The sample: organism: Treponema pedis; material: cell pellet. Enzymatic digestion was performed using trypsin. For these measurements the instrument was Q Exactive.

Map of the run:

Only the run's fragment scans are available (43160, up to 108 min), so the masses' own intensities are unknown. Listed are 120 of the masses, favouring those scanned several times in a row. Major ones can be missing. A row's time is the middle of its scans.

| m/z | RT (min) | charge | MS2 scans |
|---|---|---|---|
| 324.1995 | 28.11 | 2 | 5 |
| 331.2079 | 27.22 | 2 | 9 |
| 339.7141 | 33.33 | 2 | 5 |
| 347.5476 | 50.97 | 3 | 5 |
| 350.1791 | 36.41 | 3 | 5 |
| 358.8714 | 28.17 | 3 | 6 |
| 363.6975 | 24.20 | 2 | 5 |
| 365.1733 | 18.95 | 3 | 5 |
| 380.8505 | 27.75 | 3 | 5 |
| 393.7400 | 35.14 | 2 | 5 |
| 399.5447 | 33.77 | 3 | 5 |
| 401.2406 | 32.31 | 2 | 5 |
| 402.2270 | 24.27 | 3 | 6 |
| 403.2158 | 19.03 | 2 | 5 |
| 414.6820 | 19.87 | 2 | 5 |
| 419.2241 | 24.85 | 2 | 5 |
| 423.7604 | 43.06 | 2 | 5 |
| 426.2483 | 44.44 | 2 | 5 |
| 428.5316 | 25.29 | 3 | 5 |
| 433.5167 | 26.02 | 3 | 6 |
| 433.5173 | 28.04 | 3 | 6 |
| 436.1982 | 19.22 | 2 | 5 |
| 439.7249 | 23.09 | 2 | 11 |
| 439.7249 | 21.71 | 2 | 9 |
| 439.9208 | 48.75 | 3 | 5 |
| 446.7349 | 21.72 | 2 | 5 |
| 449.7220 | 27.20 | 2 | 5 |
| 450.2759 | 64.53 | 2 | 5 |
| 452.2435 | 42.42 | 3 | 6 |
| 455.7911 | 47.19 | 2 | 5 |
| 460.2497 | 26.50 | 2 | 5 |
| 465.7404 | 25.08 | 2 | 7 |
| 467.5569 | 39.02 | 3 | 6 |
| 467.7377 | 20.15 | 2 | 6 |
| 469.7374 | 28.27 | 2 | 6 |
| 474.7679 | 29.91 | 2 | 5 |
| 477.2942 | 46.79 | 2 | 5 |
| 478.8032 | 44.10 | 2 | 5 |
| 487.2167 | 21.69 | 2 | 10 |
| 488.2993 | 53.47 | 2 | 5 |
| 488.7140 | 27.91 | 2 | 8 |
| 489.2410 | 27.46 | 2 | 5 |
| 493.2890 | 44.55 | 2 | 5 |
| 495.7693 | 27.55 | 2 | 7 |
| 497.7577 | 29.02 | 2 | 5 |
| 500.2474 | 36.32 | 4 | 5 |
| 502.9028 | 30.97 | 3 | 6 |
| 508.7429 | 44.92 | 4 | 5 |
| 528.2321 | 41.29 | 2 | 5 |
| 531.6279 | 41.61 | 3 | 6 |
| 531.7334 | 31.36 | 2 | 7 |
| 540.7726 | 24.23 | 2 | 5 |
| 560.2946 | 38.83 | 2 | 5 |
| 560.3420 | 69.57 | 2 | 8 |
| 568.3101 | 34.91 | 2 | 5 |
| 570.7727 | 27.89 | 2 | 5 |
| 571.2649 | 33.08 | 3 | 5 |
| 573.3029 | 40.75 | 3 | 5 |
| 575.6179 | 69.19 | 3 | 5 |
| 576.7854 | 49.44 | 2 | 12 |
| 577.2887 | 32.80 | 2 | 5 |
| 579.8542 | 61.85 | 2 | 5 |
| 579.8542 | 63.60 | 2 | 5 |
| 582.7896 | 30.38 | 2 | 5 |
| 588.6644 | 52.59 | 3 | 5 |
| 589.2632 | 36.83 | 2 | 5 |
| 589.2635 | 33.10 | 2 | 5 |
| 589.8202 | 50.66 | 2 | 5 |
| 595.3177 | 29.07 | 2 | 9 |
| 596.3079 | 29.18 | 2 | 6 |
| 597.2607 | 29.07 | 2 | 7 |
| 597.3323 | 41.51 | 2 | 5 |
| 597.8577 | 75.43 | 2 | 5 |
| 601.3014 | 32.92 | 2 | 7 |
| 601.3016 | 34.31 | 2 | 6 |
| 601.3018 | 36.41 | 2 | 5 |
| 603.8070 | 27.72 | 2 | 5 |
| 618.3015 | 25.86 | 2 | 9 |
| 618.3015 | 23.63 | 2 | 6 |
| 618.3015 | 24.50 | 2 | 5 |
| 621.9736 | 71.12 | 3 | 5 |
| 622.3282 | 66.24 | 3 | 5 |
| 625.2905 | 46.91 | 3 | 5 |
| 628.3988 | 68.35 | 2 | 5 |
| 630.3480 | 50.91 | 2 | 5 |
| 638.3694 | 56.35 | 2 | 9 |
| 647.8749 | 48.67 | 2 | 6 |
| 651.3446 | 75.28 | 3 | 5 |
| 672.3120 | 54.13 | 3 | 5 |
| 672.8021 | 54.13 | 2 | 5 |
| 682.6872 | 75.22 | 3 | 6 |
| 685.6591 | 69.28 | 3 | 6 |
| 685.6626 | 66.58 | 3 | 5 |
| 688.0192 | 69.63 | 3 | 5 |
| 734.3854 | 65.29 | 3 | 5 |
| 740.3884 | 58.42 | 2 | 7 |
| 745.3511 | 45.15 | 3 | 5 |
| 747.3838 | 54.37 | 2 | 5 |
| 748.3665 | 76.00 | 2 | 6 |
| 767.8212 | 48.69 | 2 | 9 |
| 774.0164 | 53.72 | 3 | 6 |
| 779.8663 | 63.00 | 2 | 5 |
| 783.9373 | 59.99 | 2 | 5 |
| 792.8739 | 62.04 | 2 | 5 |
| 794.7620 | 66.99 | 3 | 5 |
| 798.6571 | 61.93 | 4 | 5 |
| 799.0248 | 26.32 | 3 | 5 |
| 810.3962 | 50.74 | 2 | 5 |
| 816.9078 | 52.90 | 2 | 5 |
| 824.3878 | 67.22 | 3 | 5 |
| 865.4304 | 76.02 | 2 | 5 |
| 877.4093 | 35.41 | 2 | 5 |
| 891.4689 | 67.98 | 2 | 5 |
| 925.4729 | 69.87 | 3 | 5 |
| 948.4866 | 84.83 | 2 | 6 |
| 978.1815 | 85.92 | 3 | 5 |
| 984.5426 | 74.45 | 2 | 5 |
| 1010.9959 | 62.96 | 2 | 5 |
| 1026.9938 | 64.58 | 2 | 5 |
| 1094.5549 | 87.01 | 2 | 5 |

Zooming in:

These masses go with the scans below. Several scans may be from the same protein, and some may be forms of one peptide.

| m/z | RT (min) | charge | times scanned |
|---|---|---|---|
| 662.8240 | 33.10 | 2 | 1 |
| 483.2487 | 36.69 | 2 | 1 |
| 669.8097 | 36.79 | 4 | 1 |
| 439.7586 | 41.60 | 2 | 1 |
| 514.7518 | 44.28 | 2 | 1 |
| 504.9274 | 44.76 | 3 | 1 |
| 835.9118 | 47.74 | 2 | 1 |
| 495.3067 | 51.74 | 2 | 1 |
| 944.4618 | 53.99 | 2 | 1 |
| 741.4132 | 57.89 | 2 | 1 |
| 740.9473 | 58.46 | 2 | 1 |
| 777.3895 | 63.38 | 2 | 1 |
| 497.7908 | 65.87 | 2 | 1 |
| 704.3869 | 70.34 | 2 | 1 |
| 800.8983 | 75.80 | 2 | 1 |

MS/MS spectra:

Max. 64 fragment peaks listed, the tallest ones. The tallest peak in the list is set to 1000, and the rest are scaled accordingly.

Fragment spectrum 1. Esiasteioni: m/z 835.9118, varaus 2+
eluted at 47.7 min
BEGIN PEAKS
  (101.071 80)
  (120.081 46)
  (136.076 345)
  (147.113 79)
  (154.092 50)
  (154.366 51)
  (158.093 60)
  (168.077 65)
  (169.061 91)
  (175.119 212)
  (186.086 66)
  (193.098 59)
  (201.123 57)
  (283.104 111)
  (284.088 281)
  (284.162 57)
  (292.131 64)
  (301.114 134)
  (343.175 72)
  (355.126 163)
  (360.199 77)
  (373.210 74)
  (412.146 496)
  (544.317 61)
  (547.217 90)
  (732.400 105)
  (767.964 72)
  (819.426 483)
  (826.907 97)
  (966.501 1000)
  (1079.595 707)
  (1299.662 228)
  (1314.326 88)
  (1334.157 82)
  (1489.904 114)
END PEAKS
Fragment ions: 101.071 (a1) | 120.081 (immonium F) | 136.076 (immonium Y) | 158.093 (a2) | 168.077 (b2-H2O) | 169.061 (b2-NH3) | 175.119 (y1) | 186.086 (b2) | 283.104 (b3-H2O) | 284.088 (b3-NH3) | 292.131 (int(AGY)) | 301.114 (b3) | 343.175 (y3-NH3) | 355.126 (b4-NH3) | 360.199 (y3) | 373.210 (int(STAI)) | 412.146 (b5-NH3) | 544.317 (y5) | 732.400 (y7) | 819.426 (y8) | 826.907 (prec-H2O²⁺) | 966.501 (y9) | 1079.595 (y10) | 1299.662 (y12)
Match: QGDAGYIFSSTAINAR
Chance of being right: 99%

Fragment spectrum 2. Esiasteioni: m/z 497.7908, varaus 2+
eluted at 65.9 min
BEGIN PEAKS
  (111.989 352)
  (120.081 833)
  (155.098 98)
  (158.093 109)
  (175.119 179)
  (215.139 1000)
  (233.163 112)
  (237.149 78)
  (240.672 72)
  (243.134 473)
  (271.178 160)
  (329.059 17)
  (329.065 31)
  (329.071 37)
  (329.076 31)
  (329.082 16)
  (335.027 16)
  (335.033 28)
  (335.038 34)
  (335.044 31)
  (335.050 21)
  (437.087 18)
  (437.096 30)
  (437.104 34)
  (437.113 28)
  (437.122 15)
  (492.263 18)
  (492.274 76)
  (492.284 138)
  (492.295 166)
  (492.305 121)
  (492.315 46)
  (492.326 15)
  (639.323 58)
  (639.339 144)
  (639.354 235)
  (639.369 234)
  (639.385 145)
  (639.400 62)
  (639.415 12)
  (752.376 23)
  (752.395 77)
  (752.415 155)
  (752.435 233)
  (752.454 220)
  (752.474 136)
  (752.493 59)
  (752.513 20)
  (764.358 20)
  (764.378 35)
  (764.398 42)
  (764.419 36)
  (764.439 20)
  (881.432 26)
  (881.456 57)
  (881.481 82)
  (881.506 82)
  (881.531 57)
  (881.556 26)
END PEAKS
Fragment ions: 120.081 (immonium F) | 158.093 (y1-NH3) | 175.119 (y1) | 215.139 (a2) | 243.134 (b2) | 271.178 (y2-NH3) | 492.295 (y4) | 639.354 (y5) | 752.454 (y6) | 881.481 (y7)
Match: LELFGFLR
Chance of being right: 99%

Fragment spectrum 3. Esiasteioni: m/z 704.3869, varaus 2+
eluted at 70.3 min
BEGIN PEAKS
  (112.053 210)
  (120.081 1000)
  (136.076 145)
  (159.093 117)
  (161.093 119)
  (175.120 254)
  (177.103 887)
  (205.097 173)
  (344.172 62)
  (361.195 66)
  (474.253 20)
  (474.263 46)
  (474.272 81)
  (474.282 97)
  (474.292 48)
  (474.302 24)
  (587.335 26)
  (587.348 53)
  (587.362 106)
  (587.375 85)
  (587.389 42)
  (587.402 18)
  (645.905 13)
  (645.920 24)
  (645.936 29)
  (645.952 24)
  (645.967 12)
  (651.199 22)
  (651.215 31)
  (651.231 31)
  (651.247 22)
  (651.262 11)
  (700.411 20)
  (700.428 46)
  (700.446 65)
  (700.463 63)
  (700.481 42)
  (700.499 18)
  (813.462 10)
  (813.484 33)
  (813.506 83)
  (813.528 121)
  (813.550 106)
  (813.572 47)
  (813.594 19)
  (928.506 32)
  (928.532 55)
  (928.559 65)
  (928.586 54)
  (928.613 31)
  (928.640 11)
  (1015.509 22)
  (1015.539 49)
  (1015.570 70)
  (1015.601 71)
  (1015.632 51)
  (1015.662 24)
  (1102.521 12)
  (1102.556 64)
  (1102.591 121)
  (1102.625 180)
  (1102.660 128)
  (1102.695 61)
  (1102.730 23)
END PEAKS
Fragment ions: 120.081 (immonium F) | 159.093 (immonium W) | 175.120 (y1) | 177.103 (a2) | 205.097 (b2) | 344.172 (y2-NH3) | 361.195 (y2) | 474.282 (y3) | 587.362 (y4) | 700.446 (y5) | 813.528 (y6) | 928.559 (y7) | 1015.601 (y8) | 1102.625 (y9)
Match: GFTSSDLLLLWR
Chance of being right: 99%

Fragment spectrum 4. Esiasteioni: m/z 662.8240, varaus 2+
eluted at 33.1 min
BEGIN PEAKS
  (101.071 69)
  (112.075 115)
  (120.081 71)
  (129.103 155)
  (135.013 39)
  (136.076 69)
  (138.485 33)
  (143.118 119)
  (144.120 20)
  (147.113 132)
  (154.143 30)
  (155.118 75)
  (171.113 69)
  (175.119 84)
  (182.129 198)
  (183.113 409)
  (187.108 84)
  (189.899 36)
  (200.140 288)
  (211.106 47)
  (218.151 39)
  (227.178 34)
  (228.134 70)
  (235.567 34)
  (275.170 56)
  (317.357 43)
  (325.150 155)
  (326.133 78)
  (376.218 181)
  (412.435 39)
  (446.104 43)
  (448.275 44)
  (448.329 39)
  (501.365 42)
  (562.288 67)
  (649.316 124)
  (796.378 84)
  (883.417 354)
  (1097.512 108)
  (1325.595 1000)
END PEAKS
Fragment ions: 101.071 (a1) | 120.081 (immonium F) | 129.103 (y1-H2O) | 147.113 (y1) | 187.108 (int(VS)) | 200.140 (a2) | 211.106 (b2-NH3) | 218.151 (y2) | 228.134 (b2) | 275.170 (y3) | 325.150 (b3-H2O) | 326.133 (b3-NH3) | 376.218 (y4) | 562.288 (y6) | 649.316 (y7) | 796.378 (y8) | 883.417 (y9) | 1097.512 (y11)
Match: QVDVSFSGETGAK
Chance of being right: 99%

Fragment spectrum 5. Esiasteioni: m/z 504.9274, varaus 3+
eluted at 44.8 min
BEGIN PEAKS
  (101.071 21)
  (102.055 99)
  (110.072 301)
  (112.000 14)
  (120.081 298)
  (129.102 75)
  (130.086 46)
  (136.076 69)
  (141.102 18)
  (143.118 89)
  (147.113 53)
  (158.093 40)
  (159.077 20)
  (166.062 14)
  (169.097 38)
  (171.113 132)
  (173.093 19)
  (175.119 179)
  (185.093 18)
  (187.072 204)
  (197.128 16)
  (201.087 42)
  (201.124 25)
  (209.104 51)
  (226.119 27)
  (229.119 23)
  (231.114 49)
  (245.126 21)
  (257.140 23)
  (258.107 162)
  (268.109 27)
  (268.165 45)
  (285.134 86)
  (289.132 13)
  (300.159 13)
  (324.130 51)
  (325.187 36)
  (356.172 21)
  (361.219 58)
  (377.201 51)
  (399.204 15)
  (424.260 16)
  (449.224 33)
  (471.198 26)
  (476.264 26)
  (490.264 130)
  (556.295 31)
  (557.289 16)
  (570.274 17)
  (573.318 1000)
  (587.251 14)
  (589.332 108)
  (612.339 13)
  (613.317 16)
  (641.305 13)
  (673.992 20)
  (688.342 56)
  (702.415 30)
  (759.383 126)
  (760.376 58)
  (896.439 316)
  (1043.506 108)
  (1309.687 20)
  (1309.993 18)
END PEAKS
Fragment ions: 102.055 (immonium E) | 110.072 (immonium H) | 120.081 (immonium F) | 141.102 (int(PA-CO)) | 143.118 (a2) | 158.093 (y1-NH3) | 159.077 (int(GE-CO)) | 169.097 (int(PA)) | 171.113 (b2) | 173.093 (int(EA-CO)) | 175.119 (y1) | 187.072 (int(GE)) | 201.087 (int(EA)) | 209.104 (int(HA)) | 257.140 (int(FH-CO)) | 258.107 (int(GEA)) | 268.165 (int(PAV)) | 285.134 (int(FH)) | 289.132 (y2-NH3) | 300.159 (b3) | 324.130 (int(HAD)) | 356.172 (int(FHA)) | 399.204 (int(PAVM)) | 471.198 (int(FHAD)) | 476.264 (y4) | 556.295 (y5-NH3) | 573.318 (y5) | 688.342 (y6) | 759.383 (y7) | 896.439 (y8) | 1043.506 (y9)
Match: LGEAVFHADPAVMR
Chance of being right: 99%
Likely also present: VPQVSTPTLVEVSR, charge 3, m/z 504.62; its peaks: 197.128 (b2) | 325.187 (b3) | 361.219 (y3) | 490.264 (y4) | 589.332 (y5) | 612.339 (b6) | 702.415 (y6)

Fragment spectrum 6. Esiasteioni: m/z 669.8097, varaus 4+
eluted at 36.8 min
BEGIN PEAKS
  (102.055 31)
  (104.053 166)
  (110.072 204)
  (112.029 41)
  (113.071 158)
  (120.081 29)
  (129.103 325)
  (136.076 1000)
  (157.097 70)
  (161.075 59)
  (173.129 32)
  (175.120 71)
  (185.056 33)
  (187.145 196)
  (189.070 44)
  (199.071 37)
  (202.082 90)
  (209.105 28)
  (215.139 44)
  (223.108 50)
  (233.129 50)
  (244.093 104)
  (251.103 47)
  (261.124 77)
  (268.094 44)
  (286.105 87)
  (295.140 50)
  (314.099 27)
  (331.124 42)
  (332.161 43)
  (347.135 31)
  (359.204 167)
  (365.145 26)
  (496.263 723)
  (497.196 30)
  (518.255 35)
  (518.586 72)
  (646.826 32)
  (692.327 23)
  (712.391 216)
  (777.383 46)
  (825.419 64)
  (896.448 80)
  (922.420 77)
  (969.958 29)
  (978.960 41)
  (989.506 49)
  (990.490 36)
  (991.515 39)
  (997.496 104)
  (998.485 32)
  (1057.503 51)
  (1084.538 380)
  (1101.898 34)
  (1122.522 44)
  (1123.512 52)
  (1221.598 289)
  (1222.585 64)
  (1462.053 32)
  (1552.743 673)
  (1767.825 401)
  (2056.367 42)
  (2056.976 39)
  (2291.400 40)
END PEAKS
Fragment ions: 102.055 (immonium E) | 104.053 (immonium M) | 110.072 (immonium H) | 129.103 (a2) | 136.076 (immonium Y) | 157.097 (b2) | 161.075 (int(GM-CO)) | 175.120 (y1) | 187.145 (int(IT-CO)) | 189.070 (int(GM)) | 202.082 (int(SN)) | 209.105 (int(AH)) | 215.139 (int(IT)) | 223.108 (int(YS-CO)) | 233.129 (int(PY-CO)) | 244.093 (int(NE)) | 251.103 (int(YS)) | 261.124 (int(PY)) | 331.124 (int(SNE)) | 332.161 (int(APY)) | 347.135 (int(YSN-H2O)) | 359.204 (y3) | 365.145 (int(YSN)) | 496.263 (y4) | 518.255 (y14³⁺) | 646.826 (y12²⁺) | 825.419 (y7) | 896.448 (y8) | 997.496 (y9) | 1084.538 (y10) | 1221.598 (y11) | 1552.743 (y14) | 1767.825 (y17)
Match: GVYSNEAGMGSAPYAHSTAITDHPSR
Chance of being right: 90%

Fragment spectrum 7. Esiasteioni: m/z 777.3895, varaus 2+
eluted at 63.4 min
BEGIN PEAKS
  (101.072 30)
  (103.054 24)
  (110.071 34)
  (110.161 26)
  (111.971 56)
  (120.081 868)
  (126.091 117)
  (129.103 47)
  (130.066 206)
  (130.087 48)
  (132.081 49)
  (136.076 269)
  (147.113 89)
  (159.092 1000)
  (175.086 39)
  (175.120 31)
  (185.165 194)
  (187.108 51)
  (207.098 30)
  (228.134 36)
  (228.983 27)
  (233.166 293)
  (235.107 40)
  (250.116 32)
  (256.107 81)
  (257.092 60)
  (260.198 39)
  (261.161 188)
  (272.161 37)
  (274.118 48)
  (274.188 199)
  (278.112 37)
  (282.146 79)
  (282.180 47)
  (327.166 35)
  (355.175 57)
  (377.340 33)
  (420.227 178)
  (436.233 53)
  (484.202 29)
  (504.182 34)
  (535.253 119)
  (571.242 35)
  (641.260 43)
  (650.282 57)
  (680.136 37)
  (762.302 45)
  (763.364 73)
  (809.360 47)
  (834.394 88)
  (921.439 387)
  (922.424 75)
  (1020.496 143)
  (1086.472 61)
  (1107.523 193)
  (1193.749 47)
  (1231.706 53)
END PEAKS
Fragment ions: 120.081 (immonium F) | 129.103 (y1-H2O) | 130.087 (y1-NH3) | 147.113 (y1) | 159.092 (immonium W) | 187.108 (int(SV)) | 233.166 (a2) | 256.107 (int(WS-H2O)) | 260.198 (y2) | 261.161 (b2) | 272.161 (int(SAL)) | 274.118 (int(WS)) | 420.227 (y3) | 535.253 (y4) | 650.282 (y5) | 763.364 (y6) | 834.394 (y7) | 921.439 (y8) | 1020.496 (y9) | 1107.523 (y10)
Match: LFWSVSALDDC[+57.0215]IK
Chance of being right: 99%

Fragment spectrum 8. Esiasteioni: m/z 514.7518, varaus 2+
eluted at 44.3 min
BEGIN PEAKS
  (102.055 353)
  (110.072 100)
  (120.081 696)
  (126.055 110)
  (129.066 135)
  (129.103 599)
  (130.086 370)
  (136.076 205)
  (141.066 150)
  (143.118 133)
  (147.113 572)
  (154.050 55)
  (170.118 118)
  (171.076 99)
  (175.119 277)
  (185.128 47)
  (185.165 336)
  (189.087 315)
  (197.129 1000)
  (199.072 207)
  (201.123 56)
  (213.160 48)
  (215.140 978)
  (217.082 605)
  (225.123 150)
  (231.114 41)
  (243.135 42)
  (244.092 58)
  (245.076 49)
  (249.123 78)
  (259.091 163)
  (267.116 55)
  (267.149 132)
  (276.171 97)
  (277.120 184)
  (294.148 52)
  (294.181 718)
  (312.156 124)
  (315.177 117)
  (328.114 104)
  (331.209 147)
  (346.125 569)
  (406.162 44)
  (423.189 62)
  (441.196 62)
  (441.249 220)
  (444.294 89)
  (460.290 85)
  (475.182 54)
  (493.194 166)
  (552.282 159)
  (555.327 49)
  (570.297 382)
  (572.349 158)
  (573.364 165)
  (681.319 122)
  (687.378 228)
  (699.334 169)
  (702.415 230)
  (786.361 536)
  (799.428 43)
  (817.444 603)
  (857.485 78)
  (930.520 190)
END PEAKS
Fragment ions: 102.055 (a1) | 120.081 (immonium F) | 129.103 (y1-H2O) | 130.086 (y1-NH3) | 147.113 (y1) | 215.140 (a2) | 225.123 (b2-H2O) | 243.135 (b2) | 276.171 (y2-H2O) | 294.181 (y2) | 312.156 (b3-H2O) | 328.114 (int(SEE-H2O)) | 346.125 (int(SEE)) | 406.162 (int(EEF)) | 441.196 (b4-H2O) | 441.249 (y3) | 493.194 (int(SEEF)) | 552.282 (y4-H2O) | 570.297 (y4) | 681.319 (y5-H2O) | 699.334 (y5) | 786.361 (y6)
Match: ELSEEFFK
Chance of being right: 99%

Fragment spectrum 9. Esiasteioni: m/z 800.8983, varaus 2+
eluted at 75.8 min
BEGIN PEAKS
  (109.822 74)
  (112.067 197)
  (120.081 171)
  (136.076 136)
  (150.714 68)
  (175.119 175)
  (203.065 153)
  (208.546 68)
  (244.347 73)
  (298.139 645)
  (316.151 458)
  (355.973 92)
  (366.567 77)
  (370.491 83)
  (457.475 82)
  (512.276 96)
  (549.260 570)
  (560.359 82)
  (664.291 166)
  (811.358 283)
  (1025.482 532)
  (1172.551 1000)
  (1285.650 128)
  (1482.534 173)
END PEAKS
Fragment ions: 120.081 (immonium F) | 175.119 (y1) | 203.065 (b2) | 298.139 (b3-H2O) | 316.151 (b3) | 549.260 (y5) | 664.291 (y6) | 811.358 (y7) | 1025.482 (y9) | 1172.551 (y10) | 1285.650 (y11)
Match: DSLIFTLFDASSER
Chance of being right: 99%

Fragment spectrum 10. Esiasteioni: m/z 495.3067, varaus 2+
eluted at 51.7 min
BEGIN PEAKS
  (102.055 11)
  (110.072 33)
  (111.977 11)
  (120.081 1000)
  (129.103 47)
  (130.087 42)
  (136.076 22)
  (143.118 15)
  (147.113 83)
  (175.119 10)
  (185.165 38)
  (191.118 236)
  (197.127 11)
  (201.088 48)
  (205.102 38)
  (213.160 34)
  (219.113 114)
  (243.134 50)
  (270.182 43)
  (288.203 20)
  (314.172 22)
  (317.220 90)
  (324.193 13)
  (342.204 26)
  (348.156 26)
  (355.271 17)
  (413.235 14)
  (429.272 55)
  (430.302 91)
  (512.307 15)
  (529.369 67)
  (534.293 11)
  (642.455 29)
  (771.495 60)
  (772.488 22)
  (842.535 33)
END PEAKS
Fragment ions: 102.055 (immonium E) | 120.081 (immonium F) | 129.103 (y1-H2O) | 130.087 (y1-NH3) | 147.113 (y1) | 185.165 (int(IV-CO)) | 191.118 (a2) | 201.088 (int(AE)) | 213.160 (int(IV)) | 219.113 (b2) | 243.134 (int(EI)) | 270.182 (int(VLG)) | 314.172 (int(AEI)) | 317.220 (y3) | 324.193 (int(EIV-H2O)) | 342.204 (int(EIV)) | 348.156 (b3) | 430.302 (y4) | 529.369 (y5) | 642.455 (y6) | 771.495 (y7) | 842.535 (y8)
Match: FAEIVLGIK
Chance of being right: 99%

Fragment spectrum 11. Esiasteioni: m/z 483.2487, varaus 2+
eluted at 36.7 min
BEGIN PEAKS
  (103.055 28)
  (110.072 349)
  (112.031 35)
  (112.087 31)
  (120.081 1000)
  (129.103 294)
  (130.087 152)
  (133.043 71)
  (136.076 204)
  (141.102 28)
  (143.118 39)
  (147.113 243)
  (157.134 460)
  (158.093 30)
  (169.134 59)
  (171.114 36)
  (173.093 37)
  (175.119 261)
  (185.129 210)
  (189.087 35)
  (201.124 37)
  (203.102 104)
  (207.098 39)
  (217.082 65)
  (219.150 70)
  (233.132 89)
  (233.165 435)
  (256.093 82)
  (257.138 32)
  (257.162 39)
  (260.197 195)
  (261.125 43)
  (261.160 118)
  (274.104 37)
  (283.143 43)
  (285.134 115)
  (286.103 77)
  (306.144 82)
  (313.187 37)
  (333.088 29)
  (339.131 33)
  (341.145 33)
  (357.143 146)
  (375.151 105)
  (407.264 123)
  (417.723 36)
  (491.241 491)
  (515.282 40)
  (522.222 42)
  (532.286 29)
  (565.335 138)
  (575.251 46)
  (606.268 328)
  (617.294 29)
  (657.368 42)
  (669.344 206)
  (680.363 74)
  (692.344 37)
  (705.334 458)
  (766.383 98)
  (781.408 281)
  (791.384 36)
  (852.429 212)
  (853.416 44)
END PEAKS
Fragment ions: 112.087 (immonium R-NH3) | 120.081 (immonium F) | 133.043 (immonium C(cam)) | 158.093 (y1-NH3) | 175.119 (y1) | 233.165 (a2) | 257.162 (y2-NH3) | 261.160 (b2) | 333.088 (int(DGC[+57.0215])) | 491.241 (y4) | 532.286 (b5) | 606.268 (y5) | 705.334 (y6) | 791.384 (b7)
Match: LFVDGC[+57.0215]VR
Chance of being right: 98%
Likely also present: LATDSAFLK, charge 2, m/z 483.27; its peaks: 147.113 (y1) | 185.129 (b2) | 260.197 (y2) | 407.264 (y3) | 565.335 (y5) | 680.363 (y6) | 781.408 (y7)

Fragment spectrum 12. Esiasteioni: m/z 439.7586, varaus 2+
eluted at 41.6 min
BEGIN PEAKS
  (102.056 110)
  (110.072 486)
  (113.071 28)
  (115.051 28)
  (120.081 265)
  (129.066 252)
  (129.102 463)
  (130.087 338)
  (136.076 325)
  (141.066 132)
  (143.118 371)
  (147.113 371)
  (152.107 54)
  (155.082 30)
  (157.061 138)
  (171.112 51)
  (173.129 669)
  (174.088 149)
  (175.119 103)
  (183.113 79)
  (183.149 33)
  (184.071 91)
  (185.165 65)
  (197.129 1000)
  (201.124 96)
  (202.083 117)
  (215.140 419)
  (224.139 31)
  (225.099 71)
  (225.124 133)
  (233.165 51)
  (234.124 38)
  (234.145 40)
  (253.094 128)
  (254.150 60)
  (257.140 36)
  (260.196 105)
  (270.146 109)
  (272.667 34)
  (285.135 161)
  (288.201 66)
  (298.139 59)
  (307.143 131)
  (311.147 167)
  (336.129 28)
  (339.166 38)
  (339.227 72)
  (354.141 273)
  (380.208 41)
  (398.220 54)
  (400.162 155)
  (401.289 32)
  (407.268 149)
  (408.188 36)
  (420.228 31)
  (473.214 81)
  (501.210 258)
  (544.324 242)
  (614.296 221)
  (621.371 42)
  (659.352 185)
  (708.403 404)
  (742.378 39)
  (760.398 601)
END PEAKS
Fragment ions: 136.076 (immonium Y) | 143.118 (a2) | 171.112 (b2) | 175.119 (y1) | 288.201 (y2) | 401.289 (y3) | 621.371 (y5) | 708.403 (y6)
Match: GISGYLLR
Chance of being right: 70%
Likely also present: ELNSLTDHFIK, charge 3, m/z 439.57; its peaks: 147.113 (y1) | 260.196 (y2) | 407.268 (y3) | 544.324 (y4) | 659.352 (y5) | 760.398 (y6)

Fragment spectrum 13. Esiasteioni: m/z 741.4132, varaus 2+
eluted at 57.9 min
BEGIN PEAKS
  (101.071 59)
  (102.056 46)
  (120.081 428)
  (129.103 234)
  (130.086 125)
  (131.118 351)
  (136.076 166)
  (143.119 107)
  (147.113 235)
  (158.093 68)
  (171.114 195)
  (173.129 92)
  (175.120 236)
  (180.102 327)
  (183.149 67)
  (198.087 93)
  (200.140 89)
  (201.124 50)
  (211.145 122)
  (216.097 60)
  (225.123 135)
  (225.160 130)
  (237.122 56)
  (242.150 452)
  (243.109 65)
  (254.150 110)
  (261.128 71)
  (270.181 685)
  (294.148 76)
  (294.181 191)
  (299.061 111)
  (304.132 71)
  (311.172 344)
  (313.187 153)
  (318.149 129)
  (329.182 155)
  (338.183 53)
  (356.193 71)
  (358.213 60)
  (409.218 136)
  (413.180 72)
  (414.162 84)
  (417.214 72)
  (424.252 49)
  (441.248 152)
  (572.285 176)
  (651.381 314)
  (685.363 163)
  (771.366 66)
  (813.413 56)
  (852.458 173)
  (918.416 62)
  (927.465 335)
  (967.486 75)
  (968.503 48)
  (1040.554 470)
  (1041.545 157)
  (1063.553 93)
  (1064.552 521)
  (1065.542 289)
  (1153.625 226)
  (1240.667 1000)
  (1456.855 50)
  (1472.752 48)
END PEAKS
Fragment ions: 101.071 (immonium Q) | 136.076 (immonium Y) | 158.093 (y1-NH3) | 173.129 (int(SI-CO)) | 175.120 (y1) | 198.087 (int(QS-H2O)) | 201.124 (int(SI)) | 216.097 (int(QS)) | 225.123 (b2-NH3) | 242.150 (b2) | 243.109 (int(NQ)) | 311.172 (b3-H2O) | 329.182 (b3) | 338.183 (y2) | 356.193 (int(LNQ)) | 409.218 (y3) | 424.252 (b4-H2O) | 572.285 (y4) | 651.381 (b6-H2O) | 685.363 (y5) | 813.413 (y6) | 927.465 (y7) | 1040.554 (y8) | 1153.625 (y9) | 1240.667 (y10)
Match: LQSILNQLYAYR
Chance of being right: 99%
Likely also present: VGLM[+15.9949]PNSNPLFFK, charge 2, m/z 740.39; its peaks: 147.113 (y1) | 270.181 (b3) | 294.181 (y2) | 417.214 (b4) | 441.248 (y3) | 852.458 (y7) | 1063.553 (y9)

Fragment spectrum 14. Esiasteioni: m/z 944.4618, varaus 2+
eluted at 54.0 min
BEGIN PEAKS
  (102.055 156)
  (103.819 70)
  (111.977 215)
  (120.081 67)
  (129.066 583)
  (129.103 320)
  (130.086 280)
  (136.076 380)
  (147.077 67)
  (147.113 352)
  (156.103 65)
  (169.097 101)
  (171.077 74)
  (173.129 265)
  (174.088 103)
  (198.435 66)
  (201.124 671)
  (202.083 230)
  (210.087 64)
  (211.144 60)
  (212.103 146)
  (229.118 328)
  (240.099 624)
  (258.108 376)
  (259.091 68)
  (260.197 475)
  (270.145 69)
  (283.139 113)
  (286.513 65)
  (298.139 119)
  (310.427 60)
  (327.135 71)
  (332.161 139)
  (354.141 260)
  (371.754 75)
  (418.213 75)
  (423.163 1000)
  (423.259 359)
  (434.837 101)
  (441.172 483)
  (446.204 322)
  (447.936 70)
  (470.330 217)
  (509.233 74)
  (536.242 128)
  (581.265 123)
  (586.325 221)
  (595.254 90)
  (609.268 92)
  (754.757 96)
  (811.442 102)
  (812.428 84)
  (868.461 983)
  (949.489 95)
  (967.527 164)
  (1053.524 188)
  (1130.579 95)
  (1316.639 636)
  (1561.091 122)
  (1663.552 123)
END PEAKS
Fragment ions: 102.055 (a1) | 129.103 (y1-H2O) | 130.086 (y1-NH3) | 136.076 (immonium Y) | 147.113 (y1) | 169.097 (int(PA)) | 173.129 (int(SL-CO)) | 174.088 (int(NS-CO)) | 201.124 (int(SL)) | 202.083 (int(NS)) | 212.103 (int(GGP)) | 240.099 (b2-H2O) | 258.108 (b2) | 260.197 (y2) | 283.139 (int(GGPA)) | 327.135 (int(YY)) | 332.161 (int(PAY)) | 354.141 (b3-H2O) | 423.259 (y3) | 441.172 (b4-H2O) | 586.325 (y4) | 811.442 (y7) | 868.461 (y8) | 967.527 (y9) | 1130.579 (y10) | 1316.639 (y12)
Match: EQNSLGEYVGGPAYYLK
Chance of being right: 99%

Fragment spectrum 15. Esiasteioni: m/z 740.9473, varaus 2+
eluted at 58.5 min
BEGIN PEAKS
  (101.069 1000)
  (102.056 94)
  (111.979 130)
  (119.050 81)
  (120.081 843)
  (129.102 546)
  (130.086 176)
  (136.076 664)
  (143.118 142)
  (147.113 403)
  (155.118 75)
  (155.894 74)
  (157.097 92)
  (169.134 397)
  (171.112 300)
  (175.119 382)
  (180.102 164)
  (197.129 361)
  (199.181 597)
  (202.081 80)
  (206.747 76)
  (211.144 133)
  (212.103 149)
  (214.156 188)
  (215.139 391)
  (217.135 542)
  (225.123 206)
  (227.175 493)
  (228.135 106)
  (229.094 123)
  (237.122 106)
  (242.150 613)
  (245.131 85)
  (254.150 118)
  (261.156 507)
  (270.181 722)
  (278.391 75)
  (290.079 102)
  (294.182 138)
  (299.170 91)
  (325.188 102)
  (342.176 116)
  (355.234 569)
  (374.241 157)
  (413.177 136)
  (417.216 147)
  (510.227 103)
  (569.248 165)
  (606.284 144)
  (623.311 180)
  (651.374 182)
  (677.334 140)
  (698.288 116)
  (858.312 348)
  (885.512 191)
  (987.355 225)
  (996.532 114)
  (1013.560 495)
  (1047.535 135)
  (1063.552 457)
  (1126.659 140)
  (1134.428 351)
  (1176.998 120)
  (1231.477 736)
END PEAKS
Fragment ions: 101.069 (immonium Q) | 129.102 (y1-H2O) | 130.086 (y1-NH3) | 147.113 (y1) | 199.181 (a2) | 227.175 (b2) | 242.150 (int(LGA)) | 261.156 (y2) | 299.170 (int(QLG)) | 342.176 (int(LNN)) | 355.234 (b3) | 374.241 (y3) | 885.512 (y8) | 1126.659 (y11)
Match: ILQLGAGLNNLINK
Chance of being right: 99%

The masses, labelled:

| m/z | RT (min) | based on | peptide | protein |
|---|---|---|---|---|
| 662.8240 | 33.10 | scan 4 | QVDVSFSGETGAK | PilZ domain-containing protein (S6A4S2) |
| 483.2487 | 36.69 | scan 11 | LFVDGC[+57.0215]VR | Patatin (S6A1M4) |
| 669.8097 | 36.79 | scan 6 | GVYSNEAGMGSAPYAHSTAITDHPSR | agcS |
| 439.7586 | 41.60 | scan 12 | GISGYLLR (uncertain) | Patatin (S6A1M4), if the peptide is right |
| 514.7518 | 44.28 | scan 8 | ELSEEFFK | agcS |
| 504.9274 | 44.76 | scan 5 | LGEAVFHADPAVMR | agcS |
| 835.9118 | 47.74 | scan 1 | QGDAGYIFSSTAINAR | PilZ domain-containing protein (S6A4S2) |
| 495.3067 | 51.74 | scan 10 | FAEIVLGIK | agcS |
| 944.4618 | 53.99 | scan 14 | EQNSLGEYVGGPAYYLK | agcS |
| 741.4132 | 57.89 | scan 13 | LQSILNQLYAYR | PilZ domain-containing protein (S6A4S2) |
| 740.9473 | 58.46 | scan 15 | ILQLGAGLNNLINK | Patatin (S6A1M4) |
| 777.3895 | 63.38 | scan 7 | LFWSVSALDDC[+57.0215]IK | PilZ domain-containing protein (S6A4S2) |
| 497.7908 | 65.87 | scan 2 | LELFGFLR | PilZ domain-containing protein (S6A4S2) |
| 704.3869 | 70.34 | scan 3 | GFTSSDLLLLWR | PilZ domain-containing protein (S6A4S2) |
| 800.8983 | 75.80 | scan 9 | DSLIFTLFDASSER | PilZ domain-containing protein (S6A4S2) |

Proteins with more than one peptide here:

- Scans 1, 2, 3, 4, 7, 9 and 13: 7 peptides of PilZ domain-containing protein (TPE_2242, S6A4S2, Treponema pedis). These scans cover residues 24-31, 40-51, 64-76, 81-105, 151-164 and 182-197 of its 371 residues.
- Scans 5, 6, 8, 10 and 14: 5 peptides of Sodium:alanine symporter family protein (agcS, S5ZYR9, Treponema pedis). These scans cover residues 113-121, 124-140, 181-194, 283-308 and 446-453 of its 462 residues.
- Scans 11 and 15: 2 peptides of Patatin (TPE_2319, S6A1M4, Treponema pedis). These scans cover residues 86-99 and 171-178 of its 303 residues. Scan 12 may belong here too.